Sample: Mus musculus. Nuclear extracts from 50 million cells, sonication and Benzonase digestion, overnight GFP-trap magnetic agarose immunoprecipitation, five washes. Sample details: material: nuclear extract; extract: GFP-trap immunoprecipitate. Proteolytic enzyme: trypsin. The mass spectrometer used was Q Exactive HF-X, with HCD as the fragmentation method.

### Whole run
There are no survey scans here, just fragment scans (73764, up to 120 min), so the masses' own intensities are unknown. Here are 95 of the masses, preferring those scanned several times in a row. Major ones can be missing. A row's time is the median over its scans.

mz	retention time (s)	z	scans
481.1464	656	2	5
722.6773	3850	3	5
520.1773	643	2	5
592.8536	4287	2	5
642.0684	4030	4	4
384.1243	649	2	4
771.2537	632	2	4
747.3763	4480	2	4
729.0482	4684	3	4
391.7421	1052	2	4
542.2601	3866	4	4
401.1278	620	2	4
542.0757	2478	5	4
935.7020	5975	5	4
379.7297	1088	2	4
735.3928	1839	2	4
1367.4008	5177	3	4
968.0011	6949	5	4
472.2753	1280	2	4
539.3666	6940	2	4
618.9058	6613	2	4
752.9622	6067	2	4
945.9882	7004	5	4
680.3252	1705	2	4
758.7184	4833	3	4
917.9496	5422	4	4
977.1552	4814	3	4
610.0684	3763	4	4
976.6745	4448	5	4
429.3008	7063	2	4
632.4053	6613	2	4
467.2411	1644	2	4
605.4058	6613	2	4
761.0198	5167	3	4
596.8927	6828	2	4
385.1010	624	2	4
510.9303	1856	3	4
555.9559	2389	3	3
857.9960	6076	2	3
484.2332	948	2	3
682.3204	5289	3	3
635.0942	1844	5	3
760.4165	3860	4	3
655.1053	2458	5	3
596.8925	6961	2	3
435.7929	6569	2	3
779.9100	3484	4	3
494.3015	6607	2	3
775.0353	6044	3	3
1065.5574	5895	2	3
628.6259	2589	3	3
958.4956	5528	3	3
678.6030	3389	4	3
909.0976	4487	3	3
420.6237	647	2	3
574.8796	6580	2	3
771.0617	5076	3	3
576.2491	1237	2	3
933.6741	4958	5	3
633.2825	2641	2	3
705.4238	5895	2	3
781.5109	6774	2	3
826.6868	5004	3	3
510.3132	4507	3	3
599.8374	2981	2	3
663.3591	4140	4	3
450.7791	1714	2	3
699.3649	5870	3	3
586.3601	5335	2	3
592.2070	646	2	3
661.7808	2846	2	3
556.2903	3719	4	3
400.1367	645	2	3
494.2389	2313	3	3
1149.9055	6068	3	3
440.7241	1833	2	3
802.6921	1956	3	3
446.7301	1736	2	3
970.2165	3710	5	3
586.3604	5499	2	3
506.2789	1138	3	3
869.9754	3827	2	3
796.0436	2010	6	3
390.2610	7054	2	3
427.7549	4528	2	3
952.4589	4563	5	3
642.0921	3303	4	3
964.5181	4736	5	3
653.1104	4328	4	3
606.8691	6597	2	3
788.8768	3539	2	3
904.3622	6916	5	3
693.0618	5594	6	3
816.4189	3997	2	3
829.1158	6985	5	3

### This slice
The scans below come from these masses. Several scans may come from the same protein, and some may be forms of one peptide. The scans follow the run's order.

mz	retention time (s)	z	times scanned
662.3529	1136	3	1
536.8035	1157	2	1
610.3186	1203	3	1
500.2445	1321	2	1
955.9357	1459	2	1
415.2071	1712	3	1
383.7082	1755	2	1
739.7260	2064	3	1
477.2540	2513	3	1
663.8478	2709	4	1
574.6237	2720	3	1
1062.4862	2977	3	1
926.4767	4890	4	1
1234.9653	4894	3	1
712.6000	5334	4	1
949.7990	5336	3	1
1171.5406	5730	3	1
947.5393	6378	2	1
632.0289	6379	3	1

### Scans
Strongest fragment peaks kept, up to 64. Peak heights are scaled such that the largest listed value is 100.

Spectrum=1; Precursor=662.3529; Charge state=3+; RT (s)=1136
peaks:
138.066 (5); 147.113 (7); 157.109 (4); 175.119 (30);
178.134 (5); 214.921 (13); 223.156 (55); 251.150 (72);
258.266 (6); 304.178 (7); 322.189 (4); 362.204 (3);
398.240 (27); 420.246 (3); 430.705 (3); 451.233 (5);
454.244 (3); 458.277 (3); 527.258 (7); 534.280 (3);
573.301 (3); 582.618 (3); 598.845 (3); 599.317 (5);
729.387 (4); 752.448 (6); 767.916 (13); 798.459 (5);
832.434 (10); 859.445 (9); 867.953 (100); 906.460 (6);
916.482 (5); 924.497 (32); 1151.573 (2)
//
What each peak is:
* 175.119 = y1+
* 752.448 = y7+
* 420.246 = y8++
* 598.845 = y12++
* 767.916 = y15++
* 832.434 = y16++
* 867.953 = y17++
* 924.497 = y18++
* 251.150 = b2+
* 322.189 = b3+
* 451.233 = b4+
* 430.705 = b8++
* 157.109 = y1-H2O+
* 859.445 = y17-NH3++
* 304.178 = b3-H2O+
* 223.156 = a2+
Interpretation: HLAESNHAASKSPAPGVRR
Estimated confidence: firm, 99%
Also possible: nothing close
Source protein: Maternal embryonic leucine zipper kinase (Melk, Q61846)

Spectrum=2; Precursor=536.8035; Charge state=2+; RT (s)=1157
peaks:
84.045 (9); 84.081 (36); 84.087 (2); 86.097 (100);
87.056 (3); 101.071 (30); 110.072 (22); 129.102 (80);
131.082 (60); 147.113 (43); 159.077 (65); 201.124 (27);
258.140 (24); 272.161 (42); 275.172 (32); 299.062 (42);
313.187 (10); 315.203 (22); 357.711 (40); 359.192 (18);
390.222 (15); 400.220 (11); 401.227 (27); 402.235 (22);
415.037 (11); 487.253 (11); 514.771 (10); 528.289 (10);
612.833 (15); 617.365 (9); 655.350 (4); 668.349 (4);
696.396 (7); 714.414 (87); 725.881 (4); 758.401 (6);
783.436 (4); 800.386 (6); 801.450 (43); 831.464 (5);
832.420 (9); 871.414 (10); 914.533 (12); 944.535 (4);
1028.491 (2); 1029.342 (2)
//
What each peak is:
* 147.113 = y1+
* 315.203 = y3+
* 402.235 = y4+
* 617.365 = y6+
* 714.414 = y7+
* 357.711 = y7++
* 801.450 = y8+
* 401.227 = y8++
* 914.533 = y9+
* 159.077 = b2+
* 272.161 = b3+
* 359.192 = b4+
* 758.401 = b8+
* 129.102 = y1-H2O+
* 201.124 = y2-NH3+
* 783.436 = y8-H2O+
* 131.082 = a2+
* 528.289 = precursor-NH3++
* 313.187 = int PSK
* 400.220 = int SPSK
* 84.081 = imm K-NH3
* 86.097 = imm L/I
Interpretation: SALSPSKSPAK
Estimated confidence: firm, 99%
Also possible: nothing close
Source protein: E3 SUMO-protein ligase RanBP2 (Ranbp2, Q9ERU9)

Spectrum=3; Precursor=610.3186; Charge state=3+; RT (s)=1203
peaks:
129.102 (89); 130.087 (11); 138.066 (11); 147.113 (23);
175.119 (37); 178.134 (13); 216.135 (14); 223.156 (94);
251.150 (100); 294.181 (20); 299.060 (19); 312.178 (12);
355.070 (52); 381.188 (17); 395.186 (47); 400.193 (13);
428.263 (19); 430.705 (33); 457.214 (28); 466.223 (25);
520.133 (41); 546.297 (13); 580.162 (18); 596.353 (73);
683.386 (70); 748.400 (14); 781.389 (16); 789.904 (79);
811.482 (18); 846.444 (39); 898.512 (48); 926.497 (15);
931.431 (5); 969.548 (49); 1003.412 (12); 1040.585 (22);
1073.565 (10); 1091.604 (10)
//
Against scan 1, the neutral mass is about 156.10 Da lighter. The peaks in common include that scan's b2+, b8++ and y1+. Moved by the same mass, divided by the ion's charge: scan 1's y7+ to 596.353 (y6+ here), y17++ to 789.904 (y16++ here), y18++ to 846.444 (y17++ here).
What each peak is:
* 175.119 = y1+
* 428.263 = y4+
* 596.353 = y6+
* 683.386 = y7+
* 811.482 = y8+
* 898.512 = y9+
* 969.548 = y10+
* 1040.585 = y11+
* 789.904 = y16++
* 846.444 = y17++
* 251.150 = b2+
* 395.186 = b7++
* 430.705 = b8++
* 931.431 = b9+
* 466.223 = b9++
* 781.389 = y16-NH3++
* 457.214 = b9-H2O++
* 223.156 = a2+
* 216.135 = int SK
Interpretation: HLAESNHAASKSPAPGVR
Estimated confidence: firm, 99%
Also possible: nothing close
Source protein: Maternal embryonic leucine zipper kinase (Melk, Q61846)

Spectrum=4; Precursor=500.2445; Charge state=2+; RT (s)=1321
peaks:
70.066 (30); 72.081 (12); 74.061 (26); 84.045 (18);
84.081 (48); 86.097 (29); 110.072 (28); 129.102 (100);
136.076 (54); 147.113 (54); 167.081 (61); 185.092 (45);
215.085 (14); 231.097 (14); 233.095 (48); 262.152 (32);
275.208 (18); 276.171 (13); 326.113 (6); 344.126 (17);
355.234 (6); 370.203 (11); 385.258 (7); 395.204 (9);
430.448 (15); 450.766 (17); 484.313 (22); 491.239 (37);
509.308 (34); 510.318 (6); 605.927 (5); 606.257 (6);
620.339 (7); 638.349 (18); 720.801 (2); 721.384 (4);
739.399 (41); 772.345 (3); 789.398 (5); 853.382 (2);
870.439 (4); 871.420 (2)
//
What each peak is:
* 147.113 = y1+
* 275.208 = y2+
* 509.308 = y4+
* 638.349 = y5+
* 739.399 = y6+
* 370.203 = y6++
* 870.439 = y7+
* 853.382 = b7+
* 129.102 = y1-H2O+
* 620.339 = y5-H2O+
* 721.384 = y6-H2O+
* 344.126 = b3-H2O+
* 233.095 = a2+
* 491.239 = precursor-H2O++
* 74.061 = imm T
* 84.045 = imm E-H2O
* 84.081 = imm K-NH3
Interpretation: EMTESFKK
Estimated confidence: firm, 99%
Also possible: nothing close
Source protein: E3 SUMO-protein ligase RanBP2 (Ranbp2, Q9ERU9)

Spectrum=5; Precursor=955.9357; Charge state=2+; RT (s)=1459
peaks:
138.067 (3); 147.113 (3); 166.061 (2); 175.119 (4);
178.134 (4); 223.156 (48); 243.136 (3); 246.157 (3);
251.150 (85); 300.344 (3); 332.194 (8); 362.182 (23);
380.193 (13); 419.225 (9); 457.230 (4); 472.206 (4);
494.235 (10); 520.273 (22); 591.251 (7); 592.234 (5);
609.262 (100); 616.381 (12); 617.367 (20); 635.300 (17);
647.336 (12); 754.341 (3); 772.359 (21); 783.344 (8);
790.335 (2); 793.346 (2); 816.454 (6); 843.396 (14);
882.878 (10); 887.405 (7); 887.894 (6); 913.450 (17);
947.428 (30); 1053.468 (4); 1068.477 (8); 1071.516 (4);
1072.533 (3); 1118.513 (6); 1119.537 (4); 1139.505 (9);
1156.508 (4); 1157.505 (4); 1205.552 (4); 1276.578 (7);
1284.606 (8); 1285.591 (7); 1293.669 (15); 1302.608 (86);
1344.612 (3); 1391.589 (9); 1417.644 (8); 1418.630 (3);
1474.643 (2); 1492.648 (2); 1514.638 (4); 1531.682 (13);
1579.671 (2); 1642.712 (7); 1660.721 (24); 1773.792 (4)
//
What each peak is:
* 147.113 = y1+
* 332.194 = y3+
* 419.225 = y4+
* 520.273 = y5+
* 635.300 = y6+
* 772.359 = y7+
* 843.396 = y8+
* 1118.513 = y10+
* 1205.552 = y11+
* 1302.608 = y12+
* 1417.644 = y13+
* 1531.682 = y14+
* 1660.721 = y15+
* 1773.792 = y16+
* 887.405 = y16++
* 251.150 = b2+
* 380.193 = b3+
* 494.235 = b4+
* 609.262 = b5+
* 793.346 = b7+
* 1068.477 = b9+
* 1139.505 = b10+
* 1276.578 = b11+
* 1391.589 = b12+
* 1492.648 = b13+
* 1579.671 = b14+
* 790.335 = b14++
* 882.878 = b16++
* 754.341 = y7-H2O+
* 1284.606 = y12-H2O+
* 1285.591 = y12-NH3+
* 1514.638 = y14-NH3+
* 1642.712 = y15-H2O+
* 362.182 = b3-H2O+
* 591.251 = b5-H2O+
* 592.234 = b5-NH3+
* 1474.643 = b13-H2O+
* 223.156 = a2+
* 947.428 = precursor-NH3++
* 243.136 = int LE
* 472.206 = int LEND
Interpretation: HLENDPSFQAHDTSGQK
Estimated confidence: firm, 99%
Also possible: nothing close
Source protein: E3 SUMO-protein ligase RanBP2 (Ranbp2, Q9ERU9)

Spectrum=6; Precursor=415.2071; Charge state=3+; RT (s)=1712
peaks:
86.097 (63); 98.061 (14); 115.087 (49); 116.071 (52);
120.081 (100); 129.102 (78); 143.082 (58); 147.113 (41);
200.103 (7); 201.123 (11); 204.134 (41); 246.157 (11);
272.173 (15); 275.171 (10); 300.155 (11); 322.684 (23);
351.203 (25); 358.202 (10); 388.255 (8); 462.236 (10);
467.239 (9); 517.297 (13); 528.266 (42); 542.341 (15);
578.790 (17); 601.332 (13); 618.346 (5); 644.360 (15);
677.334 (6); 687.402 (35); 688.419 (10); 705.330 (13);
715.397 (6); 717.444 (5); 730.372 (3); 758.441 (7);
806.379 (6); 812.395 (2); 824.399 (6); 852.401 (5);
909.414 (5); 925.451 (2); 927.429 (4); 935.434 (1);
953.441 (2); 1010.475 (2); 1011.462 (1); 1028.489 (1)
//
What each peak is:
* 147.113 = y1+
* 204.134 = y2+
* 351.203 = y3+
* 812.395 = y7+
* 528.266 = y9++
* 578.790 = y10++
* 129.102 = y1-H2O+
* 462.236 = y4-NH3+
* 120.081 = imm F
Interpretation: STSREGFQFGK
Estimated confidence: firm, 99%
Also possible: nothing close
Source protein: E3 SUMO-protein ligase RanBP2 (Ranbp2, Q9ERU9)

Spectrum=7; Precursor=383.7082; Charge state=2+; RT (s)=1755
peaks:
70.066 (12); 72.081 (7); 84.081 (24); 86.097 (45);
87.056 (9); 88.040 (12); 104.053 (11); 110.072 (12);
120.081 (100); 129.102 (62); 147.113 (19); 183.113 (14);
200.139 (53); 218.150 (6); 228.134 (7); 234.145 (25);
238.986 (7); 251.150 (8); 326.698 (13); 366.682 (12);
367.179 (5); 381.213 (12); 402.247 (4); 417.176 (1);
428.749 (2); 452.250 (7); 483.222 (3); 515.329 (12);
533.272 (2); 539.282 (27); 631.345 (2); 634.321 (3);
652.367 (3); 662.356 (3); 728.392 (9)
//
What each peak is:
* 147.113 = y1+
* 234.145 = y2+
* 381.213 = y3+
* 452.250 = y4+
* 539.282 = y5+
* 652.367 = y6+
* 228.134 = b2+
* 533.272 = b5+
* 129.102 = y1-H2O+
* 87.056 = a1+
* 200.139 = a2+
* 84.081 = imm K-NH3
* 86.097 = imm L/I
* 120.081 = imm F
Interpretation: NLSAFSK
Estimated confidence: firm, 99%
Also possible: nothing close
Source protein: E3 SUMO-protein ligase RanBP2 (Ranbp2, Q9ERU9)

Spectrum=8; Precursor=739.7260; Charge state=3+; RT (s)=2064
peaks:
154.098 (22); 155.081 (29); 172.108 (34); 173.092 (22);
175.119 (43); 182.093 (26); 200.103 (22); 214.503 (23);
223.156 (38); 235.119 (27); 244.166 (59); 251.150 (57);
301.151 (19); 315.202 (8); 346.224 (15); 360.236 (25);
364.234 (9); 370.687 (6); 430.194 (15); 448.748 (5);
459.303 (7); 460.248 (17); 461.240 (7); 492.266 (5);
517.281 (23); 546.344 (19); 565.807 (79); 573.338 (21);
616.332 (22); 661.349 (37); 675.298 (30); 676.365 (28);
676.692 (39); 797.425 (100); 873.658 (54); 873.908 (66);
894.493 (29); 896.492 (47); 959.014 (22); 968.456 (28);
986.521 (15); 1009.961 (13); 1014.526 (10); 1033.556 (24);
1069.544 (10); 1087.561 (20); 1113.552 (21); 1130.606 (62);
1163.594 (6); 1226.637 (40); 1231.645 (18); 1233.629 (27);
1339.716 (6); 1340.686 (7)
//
What each peak is:
* 175.119 = y1+
* 460.248 = y4+
* 573.338 = y5+
* 797.425 = y7+
* 896.492 = y8+
* 448.748 = y8++
* 1033.556 = y9+
* 517.281 = y9++
* 1130.606 = y10+
* 565.807 = y10++
* 1231.645 = y11+
* 616.332 = y11++
* 894.493 = y16++
* 959.014 = y17++
* 173.092 = b2+
* 301.151 = b3+
* 430.194 = b4+
* 986.521 = b9+
* 1087.561 = b10+
* 661.349 = b12++
* 1014.526 = y18-NH3++
* 155.081 = b2-H2O+
* 1069.544 = b10-H2O+
* 172.108 = int AQ-CO
* 200.103 = int AQ
* 235.119 = int PH
Interpretation: TAQEKDSLITPHVSHLSTPR
Estimated confidence: firm, 99%
Also possible: nothing close
Source protein: E3 SUMO-protein ligase RanBP2 (Ranbp2, Q9ERU9)
Further peaks fit a co-eluting peptide: HLLNQAVGEEAAPK/2 at m/z 738.89, with y2+ 244.166, b2+ 251.150, y3+ 315.202, b3+ 364.234, y11+ 1113.552, y12+ 1226.637, b12+ 1233.629, y13+ 1339.716

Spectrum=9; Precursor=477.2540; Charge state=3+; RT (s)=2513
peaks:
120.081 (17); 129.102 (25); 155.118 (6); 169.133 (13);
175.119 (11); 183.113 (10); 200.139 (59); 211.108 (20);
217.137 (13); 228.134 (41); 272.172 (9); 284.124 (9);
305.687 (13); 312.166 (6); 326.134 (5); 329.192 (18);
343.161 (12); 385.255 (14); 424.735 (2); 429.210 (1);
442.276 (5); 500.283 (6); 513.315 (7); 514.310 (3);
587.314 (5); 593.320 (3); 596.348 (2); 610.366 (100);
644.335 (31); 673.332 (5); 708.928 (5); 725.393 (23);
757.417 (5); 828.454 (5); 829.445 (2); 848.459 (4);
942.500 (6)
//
What each peak is:
* 175.119 = y1+
* 272.172 = y2+
* 385.255 = y3+
* 500.283 = y4+
* 587.314 = y5+
* 644.335 = y6+
* 757.417 = y7+
* 828.454 = y8+
* 942.500 = y9+
* 673.332 = b6+
* 217.137 = a2+
* 429.210 = int DKNA
Interpretation: IMDKNALGSDLPR
Estimated confidence: firm, 99%
Also possible: nothing close
Source protein: Maternal embryonic leucine zipper kinase (Melk, Q61846)
Further peaks fit a co-eluting peptide: NLDPALPGR/2 at m/z 476.76, with b2+ 228.134, y3+ 329.192, b3+ 343.161, y4+ 442.276, y5+ 513.315, y6+ 610.366, y7+ 725.393

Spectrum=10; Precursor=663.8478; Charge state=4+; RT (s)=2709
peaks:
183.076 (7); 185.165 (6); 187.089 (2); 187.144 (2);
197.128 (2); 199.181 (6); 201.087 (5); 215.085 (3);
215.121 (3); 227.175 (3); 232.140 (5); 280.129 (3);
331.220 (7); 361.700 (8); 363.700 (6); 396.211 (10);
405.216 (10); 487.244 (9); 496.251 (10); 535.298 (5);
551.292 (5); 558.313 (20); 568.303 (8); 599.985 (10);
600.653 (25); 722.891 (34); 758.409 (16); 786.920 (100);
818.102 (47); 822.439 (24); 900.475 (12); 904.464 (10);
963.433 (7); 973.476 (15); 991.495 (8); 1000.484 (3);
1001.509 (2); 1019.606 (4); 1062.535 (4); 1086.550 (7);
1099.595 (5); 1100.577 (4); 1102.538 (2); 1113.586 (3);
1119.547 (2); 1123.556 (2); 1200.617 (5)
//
What each peak is:
* 331.220 = y2+
* 558.313 = y10++
* 722.891 = y13++
* 758.409 = y14++
* 786.920 = y15++
* 822.439 = y16++
* 818.102 = y24+++
* 201.087 = b2+
* 183.076 = b2-H2O+
* 280.129 = b3-H2O+
* 535.298 = b5-H2O+
* 904.464 = b9-H2O+
* 991.495 = b10-H2O+
* 496.251 = b10-H2O++
* 1062.535 = b11-H2O+
* 1119.547 = b12-H2O+
* 197.128 = int PV
Interpretation: EAPVRTPGNSAGADTLTTGVISPERR
Estimated confidence: good, 90%
Also possible: nothing close
Source protein: Maternal embryonic leucine zipper kinase (Melk, Q61846)

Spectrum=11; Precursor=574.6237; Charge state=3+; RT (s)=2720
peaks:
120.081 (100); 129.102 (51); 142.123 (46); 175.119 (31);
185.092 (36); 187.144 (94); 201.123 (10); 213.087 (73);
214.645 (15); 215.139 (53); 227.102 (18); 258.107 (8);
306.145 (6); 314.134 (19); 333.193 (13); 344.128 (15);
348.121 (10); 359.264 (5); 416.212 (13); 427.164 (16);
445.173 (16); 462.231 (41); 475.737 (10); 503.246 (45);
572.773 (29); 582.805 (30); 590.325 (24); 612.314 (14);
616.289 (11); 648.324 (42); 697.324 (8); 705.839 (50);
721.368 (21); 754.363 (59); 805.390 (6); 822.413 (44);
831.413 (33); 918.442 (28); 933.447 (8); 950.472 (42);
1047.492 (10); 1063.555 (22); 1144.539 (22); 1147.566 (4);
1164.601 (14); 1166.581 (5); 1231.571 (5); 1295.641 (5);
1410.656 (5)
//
What each peak is:
* 175.119 = y1+
* 462.231 = y4+
* 590.325 = y5+
* 721.368 = y6+
* 822.413 = y7+
* 950.472 = y8+
* 475.737 = y8++
* 1063.555 = y9+
* 1164.601 = y10+
* 582.805 = y10++
* 1295.641 = y11+
* 648.324 = y11++
* 705.839 = y12++
* 754.363 = y13++
* 503.246 = y13+++
* 215.139 = b2+
* 805.390 = y7-NH3+
* 933.447 = y8-NH3+
* 1147.566 = y10-NH3+
* 697.324 = y12-NH3++
* 187.144 = a2+
* 185.092 = int PD-CO
* 213.087 = int PD
* 314.134 = int TPD
* 344.128 = int PDM
* 348.121 = int DMT
* 416.212 = int KGTE
* 445.173 = int TPDM
Interpretation: ITPDMTLQTMKGTER
Estimated confidence: firm, 99%
Also possible: nothing close
Source protein: E3 SUMO-protein ligase RanBP2 (Ranbp2, Q9ERU9)
Further peaks fit a co-eluting peptide: TGFSTSPESPYTHWK/3 at m/z 575.60, with b3+ 306.145, y2+ 333.193, y6+ 831.413, y7+ 918.442, y8+ 1047.492, y9+ 1144.539, y10+ 1231.571

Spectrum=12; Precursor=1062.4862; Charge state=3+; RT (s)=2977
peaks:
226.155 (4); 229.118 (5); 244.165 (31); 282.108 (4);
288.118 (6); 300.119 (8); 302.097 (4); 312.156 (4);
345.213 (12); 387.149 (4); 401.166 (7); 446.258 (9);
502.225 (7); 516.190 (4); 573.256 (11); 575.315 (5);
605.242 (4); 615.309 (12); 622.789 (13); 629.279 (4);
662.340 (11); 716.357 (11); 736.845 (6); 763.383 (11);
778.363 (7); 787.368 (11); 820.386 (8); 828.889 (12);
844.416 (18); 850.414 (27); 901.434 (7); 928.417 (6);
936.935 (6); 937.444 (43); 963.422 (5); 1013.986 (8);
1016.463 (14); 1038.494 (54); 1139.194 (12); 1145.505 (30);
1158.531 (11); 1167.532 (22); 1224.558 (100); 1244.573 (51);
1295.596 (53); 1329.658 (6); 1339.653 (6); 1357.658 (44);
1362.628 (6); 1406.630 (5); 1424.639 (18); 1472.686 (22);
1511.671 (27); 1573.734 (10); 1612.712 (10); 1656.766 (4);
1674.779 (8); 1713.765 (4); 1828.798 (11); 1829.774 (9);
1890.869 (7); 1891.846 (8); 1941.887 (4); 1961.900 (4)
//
What each peak is:
* 244.165 = y2+
* 345.213 = y3+
* 446.258 = y4+
* 662.340 = y6+
* 763.383 = y7+
* 850.414 = y8+
* 937.444 = y9+
* 1038.494 = y10+
* 1167.532 = y11+
* 1224.558 = y12+
* 1295.596 = y13+
* 1424.639 = y14+
* 1511.671 = y15+
* 1612.712 = y16+
* 1713.765 = y17+
* 1828.798 = y18+
* 1941.887 = y19+
* 502.225 = b4+
* 615.309 = b5+
* 716.357 = b6+
* 844.416 = b7+
* 901.434 = b8+
* 1016.463 = b9+
* 1145.505 = b10+
* 573.256 = b10++
* 1244.573 = b11+
* 622.789 = b11++
* 1357.658 = b12+
* 1472.686 = b13+
* 736.845 = b13++
* 1573.734 = b14+
* 787.368 = b14++
* 1674.779 = b15+
* 1890.869 = b17+
* 1961.900 = b18+
* 226.155 = y2-H2O+
* 1406.630 = y14-H2O+
* 1339.653 = b12-H2O+
* 778.363 = b14-H2O++
* 1656.766 = b15-H2O+
* 828.889 = b15-H2O++
* 1329.658 = a12+
* 229.118 = int DL
* 288.118 = int SEA
* 302.097 = int GDE
* 387.149 = int EAGE
* 401.166 = int GDEV
Interpretation: ERTDLTQGDEVIDTTSEAGETSSTSETTPK
Estimated confidence: firm, 99%
Also possible: nothing close
Source protein: E3 SUMO-protein ligase RanBP2 (Ranbp2, Q9ERU9)

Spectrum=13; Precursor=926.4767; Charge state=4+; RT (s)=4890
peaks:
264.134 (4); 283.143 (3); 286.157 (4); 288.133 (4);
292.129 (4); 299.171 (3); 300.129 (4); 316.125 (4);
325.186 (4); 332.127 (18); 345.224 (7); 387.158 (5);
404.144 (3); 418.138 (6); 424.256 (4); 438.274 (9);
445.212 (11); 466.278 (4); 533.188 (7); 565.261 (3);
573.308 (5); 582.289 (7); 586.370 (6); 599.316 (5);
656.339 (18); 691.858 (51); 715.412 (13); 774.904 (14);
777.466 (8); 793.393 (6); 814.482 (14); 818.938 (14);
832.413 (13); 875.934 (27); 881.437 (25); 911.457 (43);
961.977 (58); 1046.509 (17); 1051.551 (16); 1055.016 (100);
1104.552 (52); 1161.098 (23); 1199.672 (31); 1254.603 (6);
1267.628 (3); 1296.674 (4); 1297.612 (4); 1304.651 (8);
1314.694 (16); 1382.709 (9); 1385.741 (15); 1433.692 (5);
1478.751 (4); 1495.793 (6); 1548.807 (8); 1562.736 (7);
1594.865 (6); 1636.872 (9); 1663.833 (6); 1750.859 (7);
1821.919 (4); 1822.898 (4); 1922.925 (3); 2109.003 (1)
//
What each peak is:
* 345.224 = y3+
* 586.370 = y5+
* 715.412 = y6+
* 814.482 = y7+
* 1199.672 = y11+
* 1314.694 = y12+
* 1385.741 = y13+
* 1548.807 = y14+
* 774.904 = y14++
* 1663.833 = y15+
* 832.413 = y15++
* 1750.859 = y16+
* 875.934 = y16++
* 1821.919 = y17+
* 911.457 = y17++
* 1922.925 = y18+
* 961.977 = y18++
* 2109.003 = y19+
* 1055.016 = y19++
* 1104.552 = y20++
* 1161.098 = y21++
* 332.127 = b3+
* 445.212 = b4+
* 573.308 = b5+
* 599.316 = b11++
* 656.339 = b12++
* 1382.709 = b13+
* 691.858 = b13++
* 1495.793 = b14+
* 1594.865 = b15+
* 1296.674 = y12-H2O+
* 1046.509 = y19-NH3++
* 1478.751 = b14-NH3+
* 286.157 = int VW
* 288.133 = int WT
* 299.171 = int NAL
* 300.129 = int NNA
* 316.125 = int SNN
* 325.186 = int PLN
* 424.256 = int PLNV
Interpretation: AMELKPLNVSNNALVWTASDYADGEAKVEQLAVR
Estimated confidence: firm, 99%
Also possible: nothing close
Source protein: E3 SUMO-protein ligase RanBP2 (Ranbp2, Q9ERU9)
Further peaks fit a co-eluting peptide: QYEEFYIGLEGSFGSK/2 at m/z 927.43, with b2+ 292.129, y6+ 582.289, y9+ 881.437, y12+ 1304.651, y13+ 1433.692, y14+ 1562.736

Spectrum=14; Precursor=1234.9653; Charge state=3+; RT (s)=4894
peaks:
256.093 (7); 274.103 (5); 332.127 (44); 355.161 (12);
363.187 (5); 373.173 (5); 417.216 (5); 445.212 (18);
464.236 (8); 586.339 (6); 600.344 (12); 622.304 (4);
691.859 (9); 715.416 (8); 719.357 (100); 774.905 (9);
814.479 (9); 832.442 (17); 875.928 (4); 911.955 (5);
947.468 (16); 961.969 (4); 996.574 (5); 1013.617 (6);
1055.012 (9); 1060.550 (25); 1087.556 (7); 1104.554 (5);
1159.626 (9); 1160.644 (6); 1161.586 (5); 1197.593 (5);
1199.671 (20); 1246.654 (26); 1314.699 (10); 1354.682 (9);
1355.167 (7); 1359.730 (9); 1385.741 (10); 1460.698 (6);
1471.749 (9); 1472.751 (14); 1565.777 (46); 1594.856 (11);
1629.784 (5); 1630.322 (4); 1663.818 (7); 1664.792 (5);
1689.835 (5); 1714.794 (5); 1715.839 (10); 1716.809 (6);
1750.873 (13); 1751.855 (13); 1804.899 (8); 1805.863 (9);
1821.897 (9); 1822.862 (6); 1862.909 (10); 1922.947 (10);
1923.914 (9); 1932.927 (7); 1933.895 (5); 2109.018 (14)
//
The same neutral mass as scan 13, in a different charge state and at about the same time. The peaks in common include that scan's y16+, y16++, y17+, y18+, y18++, y19+, y19++ and y20++.
What each peak is:
* 715.416 = y6+
* 814.479 = y7+
* 1013.617 = y9+
* 1199.671 = y11+
* 600.344 = y11++
* 1314.699 = y12+
* 1385.741 = y13+
* 774.905 = y14++
* 1663.818 = y15+
* 1750.873 = y16+
* 875.928 = y16++
* 1821.897 = y17+
* 1922.947 = y18+
* 961.969 = y18++
* 2109.018 = y19+
* 1055.012 = y19++
* 1104.554 = y20++
* 1460.698 = y27++
* 1565.777 = y29++
* 332.127 = b3+
* 445.212 = b4+
* 996.574 = b9+
* 691.859 = b13++
* 1594.856 = b15+
* 1804.899 = y17-NH3+
* 417.216 = a4+
* 256.093 = int ASD-H2O
* 274.103 = int ASD
Interpretation: AMELKPLNVSNNALVWTASDYADGEAKVEQLAVR
Estimated confidence: firm, 99%
Also possible: nothing close
Source protein: E3 SUMO-protein ligase RanBP2 (Ranbp2, Q9ERU9)

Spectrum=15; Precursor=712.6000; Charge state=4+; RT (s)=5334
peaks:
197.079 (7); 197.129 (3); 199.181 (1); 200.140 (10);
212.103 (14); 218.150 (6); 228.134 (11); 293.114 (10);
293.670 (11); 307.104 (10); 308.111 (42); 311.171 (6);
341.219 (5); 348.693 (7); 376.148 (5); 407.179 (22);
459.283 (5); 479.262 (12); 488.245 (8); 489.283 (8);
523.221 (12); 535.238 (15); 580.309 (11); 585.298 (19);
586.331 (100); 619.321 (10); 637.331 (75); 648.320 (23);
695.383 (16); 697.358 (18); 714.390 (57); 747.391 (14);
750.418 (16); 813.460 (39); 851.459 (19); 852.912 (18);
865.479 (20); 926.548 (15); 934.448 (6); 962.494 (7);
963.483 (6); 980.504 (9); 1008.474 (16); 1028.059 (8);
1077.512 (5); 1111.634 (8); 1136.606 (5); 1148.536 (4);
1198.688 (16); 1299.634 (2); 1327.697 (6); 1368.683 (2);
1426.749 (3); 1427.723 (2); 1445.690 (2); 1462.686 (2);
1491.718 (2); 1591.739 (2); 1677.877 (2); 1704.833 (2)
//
What each peak is:
* 218.150 = y2+
* 479.262 = y5+
* 580.309 = y6+
* 637.331 = y7+
* 750.418 = y8+
* 851.459 = y9+
* 980.504 = y10+
* 1008.474 = b8+
* 1299.634 = b10+
* 1462.686 = b11+
* 1591.739 = b12+
* 1704.833 = b13+
* 852.912 = b13++
* 934.448 = b14++
* 200.140 = y2-H2O+
* 619.321 = y7-H2O+
* 962.494 = y10-H2O+
* 963.483 = y10-NH3+
* 1368.683 = y13-NH3+
* 535.238 = int ELYE
Interpretation: MKDYDELLKYYELYETIGTGGFAK
Estimated confidence: firm, 99%
Also possible: nothing close
Source protein: Maternal embryonic leucine zipper kinase (Melk, Q61846)

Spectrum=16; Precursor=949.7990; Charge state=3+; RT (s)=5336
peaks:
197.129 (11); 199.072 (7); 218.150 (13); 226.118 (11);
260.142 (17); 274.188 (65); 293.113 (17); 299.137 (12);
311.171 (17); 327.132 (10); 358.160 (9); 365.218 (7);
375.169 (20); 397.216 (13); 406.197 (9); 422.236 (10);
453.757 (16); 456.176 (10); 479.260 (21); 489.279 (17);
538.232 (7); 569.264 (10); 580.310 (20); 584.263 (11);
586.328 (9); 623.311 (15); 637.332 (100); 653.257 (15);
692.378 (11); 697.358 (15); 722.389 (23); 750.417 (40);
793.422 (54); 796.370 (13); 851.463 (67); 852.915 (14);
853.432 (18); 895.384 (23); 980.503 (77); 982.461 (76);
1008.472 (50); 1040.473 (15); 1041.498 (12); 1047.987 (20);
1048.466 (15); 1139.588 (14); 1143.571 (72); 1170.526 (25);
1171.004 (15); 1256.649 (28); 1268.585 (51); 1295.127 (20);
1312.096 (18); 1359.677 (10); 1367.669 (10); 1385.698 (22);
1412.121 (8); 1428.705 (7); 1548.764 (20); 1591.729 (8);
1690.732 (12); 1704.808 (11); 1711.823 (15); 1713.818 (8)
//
The same neutral mass as scan 15, in a different charge state and at about the same time. Shared peaks include scan 15's b13++, y2+, y5+, y6+, y7+, y8+, y9+ and y10+.
What each peak is:
* 218.150 = y2+
* 365.218 = y3+
* 422.236 = y4+
* 479.260 = y5+
* 580.310 = y6+
* 637.332 = y7+
* 750.417 = y8+
* 851.463 = y9+
* 980.503 = y10+
* 1143.571 = y11+
* 1256.649 = y12+
* 1385.698 = y13+
* 1548.764 = y14+
* 1711.823 = y15+
* 260.142 = b2+
* 375.169 = b3+
* 538.232 = b4+
* 653.257 = b5+
* 327.132 = b5++
* 895.384 = b7+
* 1008.472 = b8+
* 1591.729 = b12+
* 796.370 = b12++
* 1704.808 = b13+
* 852.915 = b13++
* 1367.669 = y13-H2O+
* 1040.473 = b16-H2O++
* 293.113 = int YE
* 358.160 = int DEL
* 406.197 = int YEL
* 456.176 = int YYE
* 569.264 = int YYEL
Interpretation: MKDYDELLKYYELYETIGTGGFAK
Estimated confidence: firm, 99%
Also possible: nothing close
Source protein: Maternal embryonic leucine zipper kinase (Melk, Q61846)

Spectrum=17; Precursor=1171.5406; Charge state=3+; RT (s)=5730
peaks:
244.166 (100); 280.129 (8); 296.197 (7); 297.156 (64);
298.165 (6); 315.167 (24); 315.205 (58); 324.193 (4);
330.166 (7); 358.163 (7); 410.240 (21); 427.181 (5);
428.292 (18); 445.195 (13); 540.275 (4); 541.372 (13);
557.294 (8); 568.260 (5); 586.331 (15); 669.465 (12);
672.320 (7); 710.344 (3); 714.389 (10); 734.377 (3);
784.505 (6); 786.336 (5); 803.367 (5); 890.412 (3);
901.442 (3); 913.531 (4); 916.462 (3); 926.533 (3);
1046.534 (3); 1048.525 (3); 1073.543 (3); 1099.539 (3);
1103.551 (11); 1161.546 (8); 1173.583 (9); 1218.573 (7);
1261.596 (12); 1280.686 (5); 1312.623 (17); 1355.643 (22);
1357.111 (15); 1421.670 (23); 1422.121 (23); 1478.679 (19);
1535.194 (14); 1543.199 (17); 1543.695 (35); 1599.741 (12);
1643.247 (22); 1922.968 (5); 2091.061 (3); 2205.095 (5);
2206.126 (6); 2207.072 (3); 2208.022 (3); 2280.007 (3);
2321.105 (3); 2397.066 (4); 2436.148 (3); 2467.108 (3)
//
What each peak is: no assignments
Interpretation: unknown

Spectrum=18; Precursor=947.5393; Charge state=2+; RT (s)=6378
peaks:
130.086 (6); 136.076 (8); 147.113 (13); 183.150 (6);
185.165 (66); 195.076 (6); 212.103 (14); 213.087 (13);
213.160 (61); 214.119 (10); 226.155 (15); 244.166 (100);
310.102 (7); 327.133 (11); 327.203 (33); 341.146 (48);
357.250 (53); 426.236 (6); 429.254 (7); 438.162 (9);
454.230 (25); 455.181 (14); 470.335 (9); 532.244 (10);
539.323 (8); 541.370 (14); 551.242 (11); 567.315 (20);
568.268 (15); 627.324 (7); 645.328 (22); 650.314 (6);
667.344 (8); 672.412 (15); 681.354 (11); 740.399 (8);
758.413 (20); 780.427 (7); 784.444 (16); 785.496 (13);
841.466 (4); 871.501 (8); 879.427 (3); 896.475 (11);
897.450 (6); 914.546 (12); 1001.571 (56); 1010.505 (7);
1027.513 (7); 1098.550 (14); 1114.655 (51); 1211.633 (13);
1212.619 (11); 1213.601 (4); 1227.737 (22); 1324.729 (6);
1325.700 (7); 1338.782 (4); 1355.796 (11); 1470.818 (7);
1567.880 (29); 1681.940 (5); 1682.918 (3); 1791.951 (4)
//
What each peak is:
* 147.113 = y1+
* 244.166 = y2+
* 357.250 = y3+
* 470.335 = y4+
* 541.370 = y5+
* 672.412 = y6+
* 785.496 = y7+
* 914.546 = y8+
* 1001.571 = y9+
* 1114.655 = y10+
* 1227.737 = y11+
* 1355.796 = y12+
* 1470.818 = y13+
* 1567.880 = y14+
* 784.444 = y14++
* 841.466 = y15++
* 213.160 = b2+
* 327.203 = b3+
* 667.344 = b6+
* 780.427 = b7+
* 130.086 = y1-NH3+
* 226.155 = y2-H2O+
* 1338.782 = y12-NH3+
* 650.314 = b6-NH3+
* 185.165 = a2+
* 212.103 = int NP
* 213.087 = int PD
* 214.119 = int VN
* 327.133 = int NPD
* 341.146 = int PDQ
* 429.254 = int IMAI
* 454.230 = int PDQL
* 567.315 = int PDQLL
Interpretation: LVNPDQLLSEIMAILPK
Estimated confidence: firm, 99%
Also possible: nothing close
Source protein: Maternal embryonic leucine zipper kinase (Melk, Q61846)

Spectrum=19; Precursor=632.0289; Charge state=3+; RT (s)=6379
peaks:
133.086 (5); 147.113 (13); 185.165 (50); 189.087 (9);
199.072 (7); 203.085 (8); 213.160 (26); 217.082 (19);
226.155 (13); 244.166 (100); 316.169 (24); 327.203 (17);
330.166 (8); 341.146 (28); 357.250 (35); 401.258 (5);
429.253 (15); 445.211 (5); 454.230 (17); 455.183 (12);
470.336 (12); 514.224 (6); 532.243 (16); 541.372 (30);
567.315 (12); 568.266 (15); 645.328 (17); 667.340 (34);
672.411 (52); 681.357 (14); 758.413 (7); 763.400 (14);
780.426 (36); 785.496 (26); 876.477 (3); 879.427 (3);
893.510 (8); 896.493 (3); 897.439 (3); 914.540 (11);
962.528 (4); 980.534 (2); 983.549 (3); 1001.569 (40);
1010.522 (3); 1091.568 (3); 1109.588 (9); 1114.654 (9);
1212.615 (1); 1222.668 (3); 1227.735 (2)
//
Same neutral mass as scan 18, at another charge and at about the same time. The peaks in common include that scan's y4+, y5+, y6+, y7+, y8+, y9+, y10+ and y11+.
What each peak is:
* 147.113 = y1+
* 244.166 = y2+
* 357.250 = y3+
* 470.336 = y4+
* 541.372 = y5+
* 672.411 = y6+
* 785.496 = y7+
* 914.540 = y8+
* 1001.569 = y9+
* 1114.654 = y10+
* 1227.735 = y11+
* 213.160 = b2+
* 327.203 = b3+
* 667.340 = b6+
* 780.426 = b7+
* 893.510 = b8+
* 980.534 = b9+
* 1109.588 = b10+
* 1222.668 = b11+
* 226.155 = y2-H2O+
* 763.400 = b7-NH3+
* 876.477 = b8-NH3+
* 962.528 = b9-H2O+
* 1091.568 = b10-H2O+
* 185.165 = a2+
* 189.087 = int SE-CO
* 199.072 = int SE-H2O
* 203.085 = int MA
* 217.082 = int SE
* 316.169 = int IMA
* 330.166 = int LSE
* 341.146 = int PDQ
* 429.253 = int IMAI
* 445.211 = int EIMA
* 454.230 = int PDQL
* 567.315 = int PDQLL
Interpretation: LVNPDQLLSEIMAILPK
Estimated confidence: firm, 99%
Also possible: nothing close
Source protein: Maternal embryonic leucine zipper kinase (Melk, Q61846)

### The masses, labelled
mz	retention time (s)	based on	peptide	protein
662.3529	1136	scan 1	HLAESNHAASKSPAPGVRR	Melk
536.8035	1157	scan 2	SALSPSKSPAK	Ranbp2
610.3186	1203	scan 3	HLAESNHAASKSPAPGVR	Melk
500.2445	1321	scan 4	EMTESFKK	Ranbp2
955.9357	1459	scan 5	HLENDPSFQAHDTSGQK	Ranbp2
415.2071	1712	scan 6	STSREGFQFGK	Ranbp2
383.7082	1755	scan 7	NLSAFSK	Ranbp2
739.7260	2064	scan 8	TAQEKDSLITPHVSHLSTPR	Ranbp2
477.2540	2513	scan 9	IMDKNALGSDLPR	Melk
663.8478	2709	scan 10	EAPVRTPGNSAGADTLTTGVISPERR	Melk
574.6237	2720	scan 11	ITPDMTLQTMKGTER	Ranbp2
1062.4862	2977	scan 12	ERTDLTQGDEVIDTTSEAGETSSTSETTPK	Ranbp2
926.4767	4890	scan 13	AMELKPLNVSNNALVWTASDYADGEAKVEQLAVR	Ranbp2
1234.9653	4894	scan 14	AMELKPLNVSNNALVWTASDYADGEAKVEQLAVR	Ranbp2
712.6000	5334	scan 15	MKDYDELLKYYELYETIGTGGFAK	Melk
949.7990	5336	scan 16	MKDYDELLKYYELYETIGTGGFAK	Melk
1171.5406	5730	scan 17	unassigned	-
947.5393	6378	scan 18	LVNPDQLLSEIMAILPK	Melk
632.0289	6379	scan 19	LVNPDQLLSEIMAILPK	Melk

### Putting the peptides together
- Scans 1, 3, 9, 10, 15, 16, 18 and 19: 6 peptides of Maternal embryonic leucine zipper kinase (Melk, Q61846). These scans cover residues 1-24, 41-53, 388-406, 469-494 and 560-576 of its 643 residues.
- Scans 2, 4, 5, 6, 7, 8, 11, 12, 13 and 14: 9 peptides of E3 SUMO-protein ligase RanBP2 (Ranbp2, Q9ERU9). These scans cover residues 1752-1768, 1790-1800, 2110-2120, 2223-2237, 2278-2297, 2315-2344, 2433-2439, 2819-2852 and 2857-2864 of its 3053 residues.